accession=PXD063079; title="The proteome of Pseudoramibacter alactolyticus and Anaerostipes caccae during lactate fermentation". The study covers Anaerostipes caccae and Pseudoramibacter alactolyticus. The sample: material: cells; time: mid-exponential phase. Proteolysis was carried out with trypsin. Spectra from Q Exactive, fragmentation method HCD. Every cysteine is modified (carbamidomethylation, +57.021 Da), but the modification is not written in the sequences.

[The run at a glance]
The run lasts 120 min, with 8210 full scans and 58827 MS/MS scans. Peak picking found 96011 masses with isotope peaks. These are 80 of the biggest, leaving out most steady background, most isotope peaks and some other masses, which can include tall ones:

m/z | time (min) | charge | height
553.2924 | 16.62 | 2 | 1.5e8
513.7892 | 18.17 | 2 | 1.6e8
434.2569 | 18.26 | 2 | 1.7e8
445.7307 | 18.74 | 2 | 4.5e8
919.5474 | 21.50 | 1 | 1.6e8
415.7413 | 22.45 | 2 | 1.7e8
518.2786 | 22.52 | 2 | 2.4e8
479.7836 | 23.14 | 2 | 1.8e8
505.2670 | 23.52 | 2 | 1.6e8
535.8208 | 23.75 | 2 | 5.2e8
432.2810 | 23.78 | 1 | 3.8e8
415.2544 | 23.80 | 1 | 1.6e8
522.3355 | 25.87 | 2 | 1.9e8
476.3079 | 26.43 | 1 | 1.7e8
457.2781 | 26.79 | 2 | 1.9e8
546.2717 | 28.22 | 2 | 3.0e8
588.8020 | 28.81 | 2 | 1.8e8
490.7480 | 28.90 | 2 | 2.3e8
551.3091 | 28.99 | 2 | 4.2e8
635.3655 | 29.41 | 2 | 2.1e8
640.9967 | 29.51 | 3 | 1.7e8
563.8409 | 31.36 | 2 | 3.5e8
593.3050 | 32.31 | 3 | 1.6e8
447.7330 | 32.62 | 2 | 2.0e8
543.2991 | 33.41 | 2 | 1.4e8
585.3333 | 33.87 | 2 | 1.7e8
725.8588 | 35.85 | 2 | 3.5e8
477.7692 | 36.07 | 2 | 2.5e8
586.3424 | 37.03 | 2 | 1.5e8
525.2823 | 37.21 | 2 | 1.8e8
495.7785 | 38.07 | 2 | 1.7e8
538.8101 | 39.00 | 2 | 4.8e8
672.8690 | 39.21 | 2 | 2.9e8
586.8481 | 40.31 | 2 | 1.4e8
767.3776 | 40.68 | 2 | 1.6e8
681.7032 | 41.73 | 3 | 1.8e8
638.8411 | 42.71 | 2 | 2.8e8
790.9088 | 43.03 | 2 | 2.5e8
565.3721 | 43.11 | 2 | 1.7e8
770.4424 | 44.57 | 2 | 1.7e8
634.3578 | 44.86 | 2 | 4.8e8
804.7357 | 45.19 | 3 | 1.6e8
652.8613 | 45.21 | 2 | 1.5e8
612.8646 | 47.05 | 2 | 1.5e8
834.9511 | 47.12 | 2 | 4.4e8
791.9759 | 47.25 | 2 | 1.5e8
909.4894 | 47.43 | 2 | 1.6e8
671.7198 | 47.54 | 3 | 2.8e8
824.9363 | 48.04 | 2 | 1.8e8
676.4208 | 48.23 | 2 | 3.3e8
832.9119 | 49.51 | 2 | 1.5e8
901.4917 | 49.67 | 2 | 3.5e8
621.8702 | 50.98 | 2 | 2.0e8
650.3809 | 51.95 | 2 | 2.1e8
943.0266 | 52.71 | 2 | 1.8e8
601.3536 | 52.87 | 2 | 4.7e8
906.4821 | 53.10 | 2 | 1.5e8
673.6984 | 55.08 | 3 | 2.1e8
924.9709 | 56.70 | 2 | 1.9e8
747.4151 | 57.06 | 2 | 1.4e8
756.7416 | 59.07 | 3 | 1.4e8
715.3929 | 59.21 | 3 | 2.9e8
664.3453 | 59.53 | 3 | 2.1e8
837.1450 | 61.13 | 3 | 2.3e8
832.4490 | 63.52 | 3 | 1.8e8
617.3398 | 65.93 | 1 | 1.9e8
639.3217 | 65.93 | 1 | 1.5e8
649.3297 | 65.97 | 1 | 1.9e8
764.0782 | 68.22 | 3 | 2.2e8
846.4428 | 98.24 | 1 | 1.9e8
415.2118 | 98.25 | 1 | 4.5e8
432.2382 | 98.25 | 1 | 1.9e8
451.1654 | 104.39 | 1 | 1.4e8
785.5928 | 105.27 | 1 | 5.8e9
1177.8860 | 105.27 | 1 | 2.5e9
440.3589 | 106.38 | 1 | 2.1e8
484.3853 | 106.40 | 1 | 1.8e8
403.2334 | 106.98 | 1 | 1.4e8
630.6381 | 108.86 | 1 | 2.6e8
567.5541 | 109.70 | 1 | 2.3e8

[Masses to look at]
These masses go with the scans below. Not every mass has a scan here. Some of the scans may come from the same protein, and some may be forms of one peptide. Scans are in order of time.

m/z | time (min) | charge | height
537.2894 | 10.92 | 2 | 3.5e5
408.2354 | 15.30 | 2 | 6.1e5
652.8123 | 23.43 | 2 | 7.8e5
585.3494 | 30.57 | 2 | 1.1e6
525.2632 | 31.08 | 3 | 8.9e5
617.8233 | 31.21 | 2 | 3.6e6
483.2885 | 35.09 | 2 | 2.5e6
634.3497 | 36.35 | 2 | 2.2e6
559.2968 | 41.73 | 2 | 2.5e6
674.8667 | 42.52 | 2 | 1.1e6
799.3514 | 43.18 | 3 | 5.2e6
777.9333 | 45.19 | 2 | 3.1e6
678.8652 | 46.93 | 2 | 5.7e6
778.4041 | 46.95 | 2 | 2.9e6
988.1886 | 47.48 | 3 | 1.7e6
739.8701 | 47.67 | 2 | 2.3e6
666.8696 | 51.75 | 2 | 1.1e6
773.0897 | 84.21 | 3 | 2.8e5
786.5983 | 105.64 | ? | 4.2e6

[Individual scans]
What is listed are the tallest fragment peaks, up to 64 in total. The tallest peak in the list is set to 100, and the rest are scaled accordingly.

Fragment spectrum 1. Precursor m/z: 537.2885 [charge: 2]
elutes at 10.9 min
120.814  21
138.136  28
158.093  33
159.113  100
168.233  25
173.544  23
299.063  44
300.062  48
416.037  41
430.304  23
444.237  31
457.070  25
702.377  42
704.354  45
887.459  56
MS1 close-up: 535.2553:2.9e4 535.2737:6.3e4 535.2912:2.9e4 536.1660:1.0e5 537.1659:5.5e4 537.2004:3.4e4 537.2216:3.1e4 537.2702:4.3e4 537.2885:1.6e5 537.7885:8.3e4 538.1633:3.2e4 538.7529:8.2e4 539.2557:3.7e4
Peak labels:
702.377 → y(6)
887.459 → y(8) +NA
444.237 → y(8)++
158.093 → y(1)-NH3
159.113 → a(2)
First choice: SVNASSPQKR, toss-up

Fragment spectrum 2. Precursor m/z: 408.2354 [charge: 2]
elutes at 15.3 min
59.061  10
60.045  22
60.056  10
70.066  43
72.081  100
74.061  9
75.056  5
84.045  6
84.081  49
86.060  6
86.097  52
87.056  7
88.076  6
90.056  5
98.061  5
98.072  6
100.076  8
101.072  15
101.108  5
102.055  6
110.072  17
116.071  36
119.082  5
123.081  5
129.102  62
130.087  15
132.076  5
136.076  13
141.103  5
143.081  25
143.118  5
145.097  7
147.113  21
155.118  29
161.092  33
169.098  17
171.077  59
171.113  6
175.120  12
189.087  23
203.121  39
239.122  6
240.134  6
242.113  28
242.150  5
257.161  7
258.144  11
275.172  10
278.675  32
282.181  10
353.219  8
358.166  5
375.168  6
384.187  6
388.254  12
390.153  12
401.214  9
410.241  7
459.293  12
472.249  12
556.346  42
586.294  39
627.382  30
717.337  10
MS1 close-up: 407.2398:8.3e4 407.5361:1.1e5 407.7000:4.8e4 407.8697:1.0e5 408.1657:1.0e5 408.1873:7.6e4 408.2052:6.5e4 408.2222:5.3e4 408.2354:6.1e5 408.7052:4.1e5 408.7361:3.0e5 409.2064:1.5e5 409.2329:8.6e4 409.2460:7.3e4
Peak labels:
147.113 → y(1) +K
275.172 → y(2) +Q
388.254 → y(3) +L
459.293 → y(4) +A
556.346 → y(5) +P
278.675 → y(5)++
627.382 → y(6) +A
189.087 → b(2) +ST
129.102 → y(1)-H2O
130.087 → y(1)-NH3
257.161 → y(2)-H2O
258.144 → y(2)-NH3
171.077 → b(2)-H2O
242.113 → b(3)-H2O
60.045 → a(1)
161.092 → a(2)
240.134 → int. APA
282.181 → int. PAL
353.219 → int. APAL
410.241 → int. PALQ
70.066 → immonium P
74.061 → immonium T
84.045 → immonium Q-NH3
84.081 → immonium K-NH3
86.097 → immonium L/I
101.072 → immonium Q
101.108 → immonium K
First choice: STAPALQK, near certain
Probable co-eluting peptide: VMNAPER [z=2] - y(1) 175.120, y(3) 401.214, y(4) 472.249, y(5) 586.294, y(6) 717.337

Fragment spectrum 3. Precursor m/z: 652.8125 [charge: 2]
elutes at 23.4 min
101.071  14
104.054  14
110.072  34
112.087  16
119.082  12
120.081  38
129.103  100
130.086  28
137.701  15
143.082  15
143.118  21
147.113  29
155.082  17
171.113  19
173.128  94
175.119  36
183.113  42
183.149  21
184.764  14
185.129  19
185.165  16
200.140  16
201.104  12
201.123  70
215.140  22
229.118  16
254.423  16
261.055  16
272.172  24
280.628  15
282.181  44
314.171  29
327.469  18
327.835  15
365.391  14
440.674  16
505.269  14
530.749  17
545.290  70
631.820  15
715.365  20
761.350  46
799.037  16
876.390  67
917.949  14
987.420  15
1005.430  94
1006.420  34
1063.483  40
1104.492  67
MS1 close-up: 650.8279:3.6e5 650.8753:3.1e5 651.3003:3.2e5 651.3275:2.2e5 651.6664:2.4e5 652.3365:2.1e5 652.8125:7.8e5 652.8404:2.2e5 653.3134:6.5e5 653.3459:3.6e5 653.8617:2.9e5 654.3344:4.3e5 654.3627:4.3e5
Peak labels:
175.119 → y(1) +R
272.172 → y(2) +P
545.290 → y(4) +LC
761.350 → y(6) +TD
876.390 → y(7) +D
1005.430 → y(8) +E
1104.492 → y(9) +V
201.123 → b(2) +VT
987.420 → y(8)-H2O
183.113 → b(2)-H2O
282.181 → b(3)-H2O
173.128 → a(2)
229.118 → int. VE
112.087 → immonium R-NH3
First choice: VTVEDTDLCPR, near certain

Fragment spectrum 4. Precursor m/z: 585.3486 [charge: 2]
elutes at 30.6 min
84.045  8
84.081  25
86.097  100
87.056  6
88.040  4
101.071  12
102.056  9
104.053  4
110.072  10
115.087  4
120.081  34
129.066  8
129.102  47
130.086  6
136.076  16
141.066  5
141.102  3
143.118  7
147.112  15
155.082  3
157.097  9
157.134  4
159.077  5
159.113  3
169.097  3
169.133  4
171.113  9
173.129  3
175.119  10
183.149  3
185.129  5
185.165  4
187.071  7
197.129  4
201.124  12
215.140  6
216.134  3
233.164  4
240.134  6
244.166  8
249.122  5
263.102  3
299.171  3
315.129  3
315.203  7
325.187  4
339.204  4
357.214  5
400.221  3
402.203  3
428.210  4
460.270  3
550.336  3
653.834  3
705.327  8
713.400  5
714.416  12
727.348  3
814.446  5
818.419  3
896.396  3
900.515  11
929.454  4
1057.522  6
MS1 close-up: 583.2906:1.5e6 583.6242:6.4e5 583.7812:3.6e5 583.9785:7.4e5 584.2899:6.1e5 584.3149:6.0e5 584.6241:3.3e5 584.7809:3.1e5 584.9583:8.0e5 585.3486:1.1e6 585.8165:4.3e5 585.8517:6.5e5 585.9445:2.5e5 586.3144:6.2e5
Peak labels:
147.112 → y(1) +K
244.166 → y(2) +P
315.203 → y(3) +A
714.416 → y(7)
900.515 → y(9) +SV
157.097 → b(2) +GV
357.214 → b(4) +IS
130.086 → y(1)-NH3
339.204 → b(4)-H2O
129.102 → a(2)
141.102 → int. AP-CO
157.134 → int. IA-CO
169.097 → int. AP
173.129 → int. IS-CO
185.129 → int. IA
201.124 → int. IS
299.171 → int. ANI
400.221 → int. TANI
84.081 → immonium K-NH3
86.097 → immonium L/I
87.056 → immonium N
First choice: GVISVTANIAPK, near certain

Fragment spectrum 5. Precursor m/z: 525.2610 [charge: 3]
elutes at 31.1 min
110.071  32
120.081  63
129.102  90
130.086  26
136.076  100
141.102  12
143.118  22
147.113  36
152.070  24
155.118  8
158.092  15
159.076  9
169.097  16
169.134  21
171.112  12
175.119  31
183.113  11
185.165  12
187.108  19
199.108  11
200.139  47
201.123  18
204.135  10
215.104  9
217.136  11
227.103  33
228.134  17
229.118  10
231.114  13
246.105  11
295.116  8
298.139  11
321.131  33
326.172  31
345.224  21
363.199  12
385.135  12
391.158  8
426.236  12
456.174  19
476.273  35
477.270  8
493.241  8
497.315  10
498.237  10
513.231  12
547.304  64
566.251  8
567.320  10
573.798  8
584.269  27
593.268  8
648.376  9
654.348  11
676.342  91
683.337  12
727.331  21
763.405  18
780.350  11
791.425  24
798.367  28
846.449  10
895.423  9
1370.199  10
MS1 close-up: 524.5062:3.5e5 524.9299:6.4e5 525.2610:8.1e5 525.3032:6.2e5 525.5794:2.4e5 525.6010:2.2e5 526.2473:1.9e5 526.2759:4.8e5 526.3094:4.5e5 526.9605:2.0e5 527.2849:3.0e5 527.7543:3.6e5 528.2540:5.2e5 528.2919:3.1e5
Peak labels:
175.119 → y(1) +R
345.224 → y(3) +GL
476.273 → y(4) +M
547.304 → y(5) +A
676.342 → y(6) +E
846.449 → y(8) +AV
215.104 → b(2) +DV
727.331 → b(7)
798.367 → b(8) +A
158.092 → y(1)-NH3
326.172 → b(3)-NH3
298.139 → b(6)-NH3++
780.350 → b(8)-H2O
187.108 → a(2)
385.135 → int. PGDD
456.174 → int. PGDDA
First choice: DVKPGDDAVEAMGLR via the M+1 peak, near certain

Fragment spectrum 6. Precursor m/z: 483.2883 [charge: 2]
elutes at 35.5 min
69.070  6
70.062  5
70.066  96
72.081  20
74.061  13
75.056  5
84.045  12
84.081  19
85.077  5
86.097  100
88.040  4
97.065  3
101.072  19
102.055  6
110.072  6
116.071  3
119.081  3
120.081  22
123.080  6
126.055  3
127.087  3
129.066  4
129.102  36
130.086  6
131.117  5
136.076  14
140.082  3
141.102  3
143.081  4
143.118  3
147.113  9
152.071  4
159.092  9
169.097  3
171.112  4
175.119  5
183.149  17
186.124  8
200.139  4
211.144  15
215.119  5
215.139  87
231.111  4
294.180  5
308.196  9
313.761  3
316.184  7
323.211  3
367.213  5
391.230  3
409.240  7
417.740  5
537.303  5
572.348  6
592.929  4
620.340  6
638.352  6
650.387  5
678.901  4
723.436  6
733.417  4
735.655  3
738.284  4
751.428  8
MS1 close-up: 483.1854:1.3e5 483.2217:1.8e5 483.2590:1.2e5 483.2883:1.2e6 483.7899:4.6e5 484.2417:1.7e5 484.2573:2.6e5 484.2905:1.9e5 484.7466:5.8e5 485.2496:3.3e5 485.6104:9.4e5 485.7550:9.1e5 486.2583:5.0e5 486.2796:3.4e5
Peak labels: no ion series assigned
First choice: unassigned

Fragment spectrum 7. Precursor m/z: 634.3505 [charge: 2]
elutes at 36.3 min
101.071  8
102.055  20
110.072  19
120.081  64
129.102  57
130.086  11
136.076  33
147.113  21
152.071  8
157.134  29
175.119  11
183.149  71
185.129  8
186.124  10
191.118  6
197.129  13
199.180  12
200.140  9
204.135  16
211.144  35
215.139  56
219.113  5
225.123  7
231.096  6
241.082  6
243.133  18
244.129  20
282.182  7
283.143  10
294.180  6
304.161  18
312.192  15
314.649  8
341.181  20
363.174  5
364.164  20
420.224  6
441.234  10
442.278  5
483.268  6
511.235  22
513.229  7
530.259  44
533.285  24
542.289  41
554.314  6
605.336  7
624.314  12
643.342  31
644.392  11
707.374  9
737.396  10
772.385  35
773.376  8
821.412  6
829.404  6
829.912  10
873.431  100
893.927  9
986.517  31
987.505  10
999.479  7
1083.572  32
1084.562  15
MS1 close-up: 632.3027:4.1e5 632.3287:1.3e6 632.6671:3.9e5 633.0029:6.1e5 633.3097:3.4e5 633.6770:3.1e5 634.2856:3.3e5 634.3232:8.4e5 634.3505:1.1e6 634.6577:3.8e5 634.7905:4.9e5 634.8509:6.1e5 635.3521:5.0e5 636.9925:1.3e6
Peak labels:
175.119 → y(1) +R
304.161 → y(2) +E
530.259 → y(4) +PE
643.342 → y(5) +L
772.385 → y(6) +E
873.431 → y(7) +T
986.517 → y(8) +L
1083.572 → y(9) +P
542.289 → y(9)++
185.129 → b(2) +AL
282.182 → b(3) +P
513.229 → y(4)-NH3
533.285 → y(9)-H2O++
157.134 → a(2)
294.180 → int. PLT-H2O
312.192 → int. PLT
441.234 → int. PLTE
102.055 → immonium E
First choice: ALPLTELPEER, near certain

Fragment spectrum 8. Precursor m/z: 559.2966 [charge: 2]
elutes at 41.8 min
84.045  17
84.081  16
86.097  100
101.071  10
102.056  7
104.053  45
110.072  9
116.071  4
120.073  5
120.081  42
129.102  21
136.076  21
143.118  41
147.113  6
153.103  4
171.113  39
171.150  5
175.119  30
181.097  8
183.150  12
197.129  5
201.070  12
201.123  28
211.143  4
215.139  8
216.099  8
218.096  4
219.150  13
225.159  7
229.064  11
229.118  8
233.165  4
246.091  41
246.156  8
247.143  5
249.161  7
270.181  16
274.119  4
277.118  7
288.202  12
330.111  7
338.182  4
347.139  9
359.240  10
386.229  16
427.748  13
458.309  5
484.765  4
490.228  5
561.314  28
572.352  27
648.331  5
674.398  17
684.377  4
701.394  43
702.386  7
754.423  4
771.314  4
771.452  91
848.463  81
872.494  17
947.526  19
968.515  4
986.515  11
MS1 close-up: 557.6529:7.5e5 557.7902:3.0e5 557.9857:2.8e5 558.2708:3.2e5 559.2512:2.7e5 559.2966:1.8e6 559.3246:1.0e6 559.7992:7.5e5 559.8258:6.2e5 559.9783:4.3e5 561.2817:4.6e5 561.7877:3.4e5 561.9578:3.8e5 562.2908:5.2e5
Peak labels:
175.119 → y(1) +R
288.202 → y(2) +I
561.314 → y(4) +SW
674.398 → y(5) +I
771.452 → y(6) +P
386.229 → y(6)++
872.494 → y(7) +T
246.091 → b(2) +MN
347.139 → b(3) +T
754.423 → y(6)-NH3
427.748 → y(7)-H2O++
484.765 → y(8)-H2O++
229.064 → b(2)-NH3
330.111 → b(3)-NH3
218.096 → a(2)
183.150 → int. PI-CO
201.123 → int. IS
211.143 → int. PI
216.099 → int. NT
274.119 → int. SW
86.097 → immonium L/I
104.053 → immonium M
First choice: MNTPISWIR, near certain

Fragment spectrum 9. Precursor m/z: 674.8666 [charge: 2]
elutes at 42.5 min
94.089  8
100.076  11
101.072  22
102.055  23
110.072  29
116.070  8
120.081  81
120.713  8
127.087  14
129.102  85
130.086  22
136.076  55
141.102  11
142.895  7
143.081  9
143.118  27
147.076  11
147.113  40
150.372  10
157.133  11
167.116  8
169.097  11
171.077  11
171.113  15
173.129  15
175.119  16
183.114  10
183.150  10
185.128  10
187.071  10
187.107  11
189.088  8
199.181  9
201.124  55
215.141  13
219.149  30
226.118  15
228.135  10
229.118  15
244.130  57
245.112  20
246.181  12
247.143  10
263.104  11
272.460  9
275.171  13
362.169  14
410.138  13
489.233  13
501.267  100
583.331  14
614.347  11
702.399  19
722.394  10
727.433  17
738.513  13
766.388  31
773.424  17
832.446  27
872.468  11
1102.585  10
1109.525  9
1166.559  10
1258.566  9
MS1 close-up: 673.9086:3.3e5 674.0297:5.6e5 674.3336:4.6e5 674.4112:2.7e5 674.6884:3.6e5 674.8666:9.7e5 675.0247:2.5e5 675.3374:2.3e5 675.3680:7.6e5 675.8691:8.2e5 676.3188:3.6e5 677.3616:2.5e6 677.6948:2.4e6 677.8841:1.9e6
Peak labels:
147.113 → y(1) +K
275.171 → y(3) +GA
501.267 → y(5) +PE
614.347 → y(6) +I
727.433 → y(7) +L
1102.585 → y(10) +DM[+15.9949]L
247.143 → b(2) +VF
362.169 → b(3) +D
129.102 → y(1)-H2O
130.086 → y(1)-NH3
201.124 → y(2)-NH3
219.149 → a(2)
410.138 → int. FDM[+15.9949]
489.233 → int. DM[+15.9949]LL
102.055 → immonium E
120.081 → immonium F
First choice: VFDM[+15.9949]LLIPEGAK, near certain

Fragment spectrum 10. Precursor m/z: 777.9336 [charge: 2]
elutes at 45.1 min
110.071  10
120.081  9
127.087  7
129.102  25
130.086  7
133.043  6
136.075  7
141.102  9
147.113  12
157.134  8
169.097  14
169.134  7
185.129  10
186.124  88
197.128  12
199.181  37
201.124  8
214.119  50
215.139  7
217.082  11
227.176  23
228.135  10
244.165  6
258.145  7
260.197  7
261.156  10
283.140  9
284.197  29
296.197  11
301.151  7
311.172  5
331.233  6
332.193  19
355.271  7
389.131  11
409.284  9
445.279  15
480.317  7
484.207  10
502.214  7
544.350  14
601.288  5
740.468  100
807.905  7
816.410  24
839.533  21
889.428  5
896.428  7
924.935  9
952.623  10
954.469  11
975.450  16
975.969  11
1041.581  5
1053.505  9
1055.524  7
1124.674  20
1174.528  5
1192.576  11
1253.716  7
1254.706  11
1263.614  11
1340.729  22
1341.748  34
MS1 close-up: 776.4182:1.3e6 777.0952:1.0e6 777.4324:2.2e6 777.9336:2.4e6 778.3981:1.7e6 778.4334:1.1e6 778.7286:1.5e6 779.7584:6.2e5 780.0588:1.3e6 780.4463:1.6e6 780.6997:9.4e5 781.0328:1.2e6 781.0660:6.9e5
Peak labels:
147.113 → y(1) +K
261.156 → y(3) +GG
332.193 → y(4) +A
445.279 → y(5) +L
544.350 → y(6) +V
740.468 → y(8) +PV
839.533 → y(9) +V
952.623 → y(10) +L
1124.674 → y(12) +GD
1253.716 → y(13) +E
1340.729 → y(14) +S
214.119 → b(2) +NV
301.151 → b(3) +S
129.102 → y(1)-H2O
130.086 → y(1)-NH3
283.140 → b(3)-H2O
186.124 → a(2)
157.134 → int. LA-CO
169.134 → int. VP-CO
185.129 → int. LA
197.128 → int. VP
217.082 → int. SE
284.197 → int. VLA
296.197 → int. VPV
389.131 → int. SEGD
409.284 → int. LVPV
480.317 → int. PVVLA
First choice: NVSEGDLVPVVLAGGK via the M+1 peak, near certain

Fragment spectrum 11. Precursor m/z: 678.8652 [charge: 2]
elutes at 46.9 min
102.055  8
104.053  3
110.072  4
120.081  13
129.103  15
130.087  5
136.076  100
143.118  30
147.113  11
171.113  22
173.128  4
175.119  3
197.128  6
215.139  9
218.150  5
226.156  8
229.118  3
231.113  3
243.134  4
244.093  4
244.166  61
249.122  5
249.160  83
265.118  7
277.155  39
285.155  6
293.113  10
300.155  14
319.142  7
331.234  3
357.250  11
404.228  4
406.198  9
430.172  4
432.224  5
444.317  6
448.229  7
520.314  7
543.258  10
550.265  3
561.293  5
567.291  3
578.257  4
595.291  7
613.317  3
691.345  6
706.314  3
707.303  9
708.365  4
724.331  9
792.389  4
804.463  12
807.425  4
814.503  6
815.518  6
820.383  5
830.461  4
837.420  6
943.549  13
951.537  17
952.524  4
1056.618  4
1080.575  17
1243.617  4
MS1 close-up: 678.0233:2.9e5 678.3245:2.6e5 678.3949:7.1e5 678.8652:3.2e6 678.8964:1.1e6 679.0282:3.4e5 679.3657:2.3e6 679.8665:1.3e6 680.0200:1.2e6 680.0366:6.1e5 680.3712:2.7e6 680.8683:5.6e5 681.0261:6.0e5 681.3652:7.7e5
Peak labels:
147.113 → y(1) +K
244.166 → y(2) +P
357.250 → y(3) +I
520.314 → y(4) +Y
804.463 → y(7) +GNI
951.537 → y(8) +F
1080.575 → y(9) +E
277.155 → b(2) +LY
406.198 → b(3) +E
724.331 → b(6) +FGN
837.420 → b(7) +I
129.103 → y(1)-H2O
130.087 → y(1)-NH3
226.156 → y(2)-H2O
613.317 → y(10)-H2O++
706.314 → b(6)-H2O
707.303 → b(6)-NH3
820.383 → b(7)-NH3
249.160 → a(2)
265.118 → int. YE-CO
285.155 → int. GNI
293.113 → int. YE
319.142 → int. FGN
432.224 → int. FGNI
102.055 → immonium E
120.081 → immonium F
136.076 → immonium Y
First choice: LYEFGNIYIPK, near certain
Probable co-eluting peptide: AVEIEADAILLAK [z=2] - b(2) 171.113, y(2) 218.150, b(3) 300.155, y(3) 331.234, y(4) 444.317, y(8) 814.503, y(9) 943.549

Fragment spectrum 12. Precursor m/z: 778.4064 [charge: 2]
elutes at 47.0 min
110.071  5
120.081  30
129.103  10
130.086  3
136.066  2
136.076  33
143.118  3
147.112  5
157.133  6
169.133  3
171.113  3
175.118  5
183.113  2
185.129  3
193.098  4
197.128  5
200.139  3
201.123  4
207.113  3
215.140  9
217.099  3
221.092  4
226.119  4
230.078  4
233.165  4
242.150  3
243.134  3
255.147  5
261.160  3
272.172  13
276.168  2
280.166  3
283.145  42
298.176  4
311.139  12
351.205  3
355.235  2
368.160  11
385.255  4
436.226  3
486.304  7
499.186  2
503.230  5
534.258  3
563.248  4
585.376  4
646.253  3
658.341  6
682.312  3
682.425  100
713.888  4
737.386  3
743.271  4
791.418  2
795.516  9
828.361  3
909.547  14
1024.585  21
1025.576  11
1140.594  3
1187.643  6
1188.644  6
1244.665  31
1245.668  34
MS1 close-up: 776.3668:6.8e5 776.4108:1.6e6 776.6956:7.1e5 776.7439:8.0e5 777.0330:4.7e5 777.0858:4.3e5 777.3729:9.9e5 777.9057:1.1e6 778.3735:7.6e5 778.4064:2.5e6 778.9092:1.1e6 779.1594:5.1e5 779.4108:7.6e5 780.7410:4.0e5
Peak labels:
175.118 → y(1) +R
272.172 → y(2) +P
385.255 → y(3) +L
486.304 → y(4) +T
585.376 → y(5) +V
682.425 → y(6) +P
795.516 → y(7) +I
909.547 → y(8) +N
1024.585 → y(9) +D
1187.643 → y(10) +Y
1244.665 → y(11) +G
311.139 → b(2) +FY
368.160 → b(3) +G
646.253 → b(5) +YD
255.147 → y(2)-NH3
743.271 → b(6)-NH3
283.145 → a(2)
169.133 → int. PV-CO
183.113 → int. VT-H2O
193.098 → int. YG-CO
197.128 → int. PV
201.123 → int. VT
215.140 → int. TL
221.092 → int. YG
230.078 → int. DN
280.166 → int. PVT-H2O
298.176 → int. PVT
499.186 → int. YGYD
120.081 → immonium F
136.076 → immonium Y
1188.644 → y(10) 13C
1245.668 → y(11) 13C
First choice: FYGYDNIPVTLPR via the M+1 peak, near certain

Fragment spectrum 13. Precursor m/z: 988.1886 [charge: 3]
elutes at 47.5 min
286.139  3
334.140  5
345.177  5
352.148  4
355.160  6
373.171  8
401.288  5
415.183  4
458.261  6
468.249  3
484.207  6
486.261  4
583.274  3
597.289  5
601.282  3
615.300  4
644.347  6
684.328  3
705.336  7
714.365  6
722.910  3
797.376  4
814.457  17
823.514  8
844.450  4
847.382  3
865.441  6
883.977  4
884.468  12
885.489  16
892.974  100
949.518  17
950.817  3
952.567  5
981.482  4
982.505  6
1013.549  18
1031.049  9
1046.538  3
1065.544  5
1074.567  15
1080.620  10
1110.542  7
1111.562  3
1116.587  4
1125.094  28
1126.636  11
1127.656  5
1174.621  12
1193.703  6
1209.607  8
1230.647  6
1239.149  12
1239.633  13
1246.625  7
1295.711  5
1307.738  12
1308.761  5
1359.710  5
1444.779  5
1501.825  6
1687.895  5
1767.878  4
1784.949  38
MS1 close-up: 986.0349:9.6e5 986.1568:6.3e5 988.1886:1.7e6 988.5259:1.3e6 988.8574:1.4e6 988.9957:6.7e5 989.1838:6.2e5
Peak labels:
401.288 → y(3) +LIR
823.514 → y(7)
952.567 → y(8) +E
1080.620 → y(9) +Q
1193.703 → y(10) +L
1307.738 → y(11) +N
722.910 → y(12)++ +H
1501.825 → y(13) +G
1687.895 → y(15) +GE
844.450 → y(15)++
1784.949 → y(16) +P
892.974 → y(16)++
949.518 → y(17)++ +I
1031.049 → y(18)++ +Y
1074.567 → y(19)++ +S
1125.094 → y(20)++ +T
1174.621 → y(21)++ +V
1239.149 → y(22)++ +E
373.171 → b(4)
486.261 → b(5) +I
615.300 → b(6) +E
714.365 → b(7) +V
883.977 → y(16)-H2O++
884.468 → y(16)-NH3++
1116.587 → y(20)-NH3++
1230.647 → y(22)-NH3++
355.160 → b(4)-H2O
468.249 → b(5)-H2O
597.289 → b(6)-H2O
345.177 → a(4)
458.261 → a(5)
982.505 → p-NH3+++
286.139 → int. N[+0.9840]GI
415.183 → int. N[+0.9840]GIE
First choice: LSN[+0.9840]GIEVTSYIPGEGHNLQEHSVVLIR, very likely

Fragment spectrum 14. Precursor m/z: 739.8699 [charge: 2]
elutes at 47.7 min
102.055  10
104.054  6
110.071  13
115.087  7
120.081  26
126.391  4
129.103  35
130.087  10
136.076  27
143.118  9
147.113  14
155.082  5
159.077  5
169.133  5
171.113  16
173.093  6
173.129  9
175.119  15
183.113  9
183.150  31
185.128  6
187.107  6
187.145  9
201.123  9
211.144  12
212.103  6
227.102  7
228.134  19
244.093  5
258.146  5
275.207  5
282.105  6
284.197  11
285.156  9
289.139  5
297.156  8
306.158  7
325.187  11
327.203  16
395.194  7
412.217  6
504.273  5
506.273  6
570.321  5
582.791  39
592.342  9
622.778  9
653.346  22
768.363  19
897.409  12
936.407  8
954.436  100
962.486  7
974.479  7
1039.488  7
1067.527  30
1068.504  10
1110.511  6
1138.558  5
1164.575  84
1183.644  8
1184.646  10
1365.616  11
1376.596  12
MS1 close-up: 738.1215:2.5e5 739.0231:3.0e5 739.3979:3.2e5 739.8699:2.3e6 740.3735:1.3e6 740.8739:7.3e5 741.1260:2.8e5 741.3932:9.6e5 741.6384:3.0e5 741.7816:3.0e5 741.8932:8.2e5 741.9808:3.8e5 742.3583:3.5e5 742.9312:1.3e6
Peak labels:
175.119 → y(1) +R
306.158 → y(2) +M
506.273 → y(4) +SI
653.346 → y(5) +F
768.363 → y(6) +D
897.409 → y(7) +E
954.436 → y(8) +G
1067.527 → y(9) +L
1164.575 → y(10) +P
582.791 → y(10)++
201.123 → b(2) +IS
412.217 → b(4) +NP
936.407 → y(8)-H2O
183.113 → b(2)-H2O
297.156 → b(3)-H2O
395.194 → b(4)-NH3
173.129 → a(2)
143.118 → int. LG-CO
171.113 → int. LG
183.150 → int. PL-CO
211.144 → int. PL
212.103 → int. NP
325.187 → int. NPL
102.055 → immonium E
104.054 → immonium M
120.081 → immonium F
First choice: ISNPLGEDFSIMR, near certain

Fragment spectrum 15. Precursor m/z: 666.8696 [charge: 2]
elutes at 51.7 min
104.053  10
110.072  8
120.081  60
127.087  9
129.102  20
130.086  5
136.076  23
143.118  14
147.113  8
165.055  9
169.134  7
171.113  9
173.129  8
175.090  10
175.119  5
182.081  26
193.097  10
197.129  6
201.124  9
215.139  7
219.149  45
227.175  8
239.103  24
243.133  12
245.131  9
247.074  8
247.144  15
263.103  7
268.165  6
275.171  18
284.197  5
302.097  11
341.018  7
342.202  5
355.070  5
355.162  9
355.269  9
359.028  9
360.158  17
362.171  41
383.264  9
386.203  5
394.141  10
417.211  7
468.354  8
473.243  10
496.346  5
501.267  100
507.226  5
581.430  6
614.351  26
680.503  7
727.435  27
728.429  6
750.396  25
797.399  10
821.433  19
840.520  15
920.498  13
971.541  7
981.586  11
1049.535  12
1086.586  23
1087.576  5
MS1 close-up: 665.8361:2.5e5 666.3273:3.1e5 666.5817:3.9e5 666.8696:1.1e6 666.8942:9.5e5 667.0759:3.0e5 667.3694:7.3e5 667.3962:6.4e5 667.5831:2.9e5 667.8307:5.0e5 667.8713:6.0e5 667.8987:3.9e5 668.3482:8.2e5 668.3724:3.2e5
Compared with scan 9, this peptide measures about 15.99 Da lighter. Shared peaks include that scan's b(2), b(3), y(1), y(3), y(5), y(6) and y(7). Shifted by that mass: scan 9's y(10) to 1086.586.
Peak labels:
147.113 → y(1) +K
275.171 → y(3) +GA
501.267 → y(5) +PE
614.351 → y(6) +I
727.435 → y(7) +L
840.520 → y(8) +L
1086.586 → y(10) +DM
247.144 → b(2) +VF
362.171 → b(3) +D
129.102 → y(1)-H2O
130.086 → y(1)-NH3
201.124 → y(2)-NH3
386.203 → y(4)-H2O
219.149 → a(2)
227.175 → int. LL
245.131 → int. ML
247.074 → int. DM
263.103 → int. FD
355.162 → int. PEGA
360.158 → int. DML
394.141 → int. FDM
473.243 → int. DMLL
507.226 → int. FDML
104.053 → immonium M
120.081 → immonium F
First choice: VFDMLLIPEGAK, near certain

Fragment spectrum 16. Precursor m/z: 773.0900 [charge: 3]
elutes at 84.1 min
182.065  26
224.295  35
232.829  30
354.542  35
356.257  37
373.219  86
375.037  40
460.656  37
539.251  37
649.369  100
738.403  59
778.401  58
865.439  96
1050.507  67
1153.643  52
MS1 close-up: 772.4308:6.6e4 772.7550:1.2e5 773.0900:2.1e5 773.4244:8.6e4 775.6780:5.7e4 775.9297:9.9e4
Peak labels:
373.219 → y(3) +PTR
649.369 → y(5) +YI
778.401 → y(6) +E
865.439 → y(7) +S
1050.507 → y(10) +GGA
1153.643 → b(11)
First choice: GVLEDILKDLGLGGASEYIPTR via the M+1 peak, very likely

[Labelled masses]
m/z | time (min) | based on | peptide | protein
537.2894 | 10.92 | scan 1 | SVNASSPQKR (uncertain) | rpsL, if the peptide is right
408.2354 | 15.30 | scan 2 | STAPALQK | rpsL
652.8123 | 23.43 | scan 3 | VTVEDTDLCPR | pheT
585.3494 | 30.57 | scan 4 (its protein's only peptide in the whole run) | GVISVTANIAPK | dapA (rests on one peptide)
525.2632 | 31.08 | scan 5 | DVKPGDDAVEAMGLR via the M+1 peak | pheT
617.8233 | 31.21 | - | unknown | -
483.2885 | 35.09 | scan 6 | unknown | -
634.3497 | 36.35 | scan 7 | ALPLTELPEER | pheT
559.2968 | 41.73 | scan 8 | MNTPISWIR | pheT
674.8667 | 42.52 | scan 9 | VFDM[+15.9949]LLIPEGAK | pheT
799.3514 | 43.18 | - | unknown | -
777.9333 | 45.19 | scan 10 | NVSEGDLVPVVLAGGK via the M+1 peak | pheT
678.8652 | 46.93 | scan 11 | LYEFGNIYIPK | pheT
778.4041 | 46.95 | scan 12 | FYGYDNIPVTLPR via the M+1 peak | pheT
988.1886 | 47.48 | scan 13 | LSN[+0.9840]GIEVTSYIPGEGHNLQEHSVVLIR | rpsL
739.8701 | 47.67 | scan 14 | ISNPLGEDFSIMR | pheT
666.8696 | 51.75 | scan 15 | VFDMLLIPEGAK | pheT
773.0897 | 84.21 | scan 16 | GVLEDILKDLGLGGASEYIPTR via the M+1 peak | pheT
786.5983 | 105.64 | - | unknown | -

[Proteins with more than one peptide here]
- Scans 2 and 13: 2 peptides of Small ribosomal subunit protein uS12 (rpsL, B0MHE7, Anaerostipes caccae). These scans cover residues 19-26 and 70-96 of its 137 residues. Scan 1 may belong here too.
- Scans 3, 5, 7, 8, 9, 10, 11, 12, 14, 15 and 16: 10 peptides of Phenylalanine--tRNA ligase beta subunit (pheT, B0MJ29, Anaerostipes caccae). These scans cover residues 1-9, 83-98, 156-170, 223-233, 483-495, 535-546, 553-565, 589-610 and 628-649 of its 806 residues.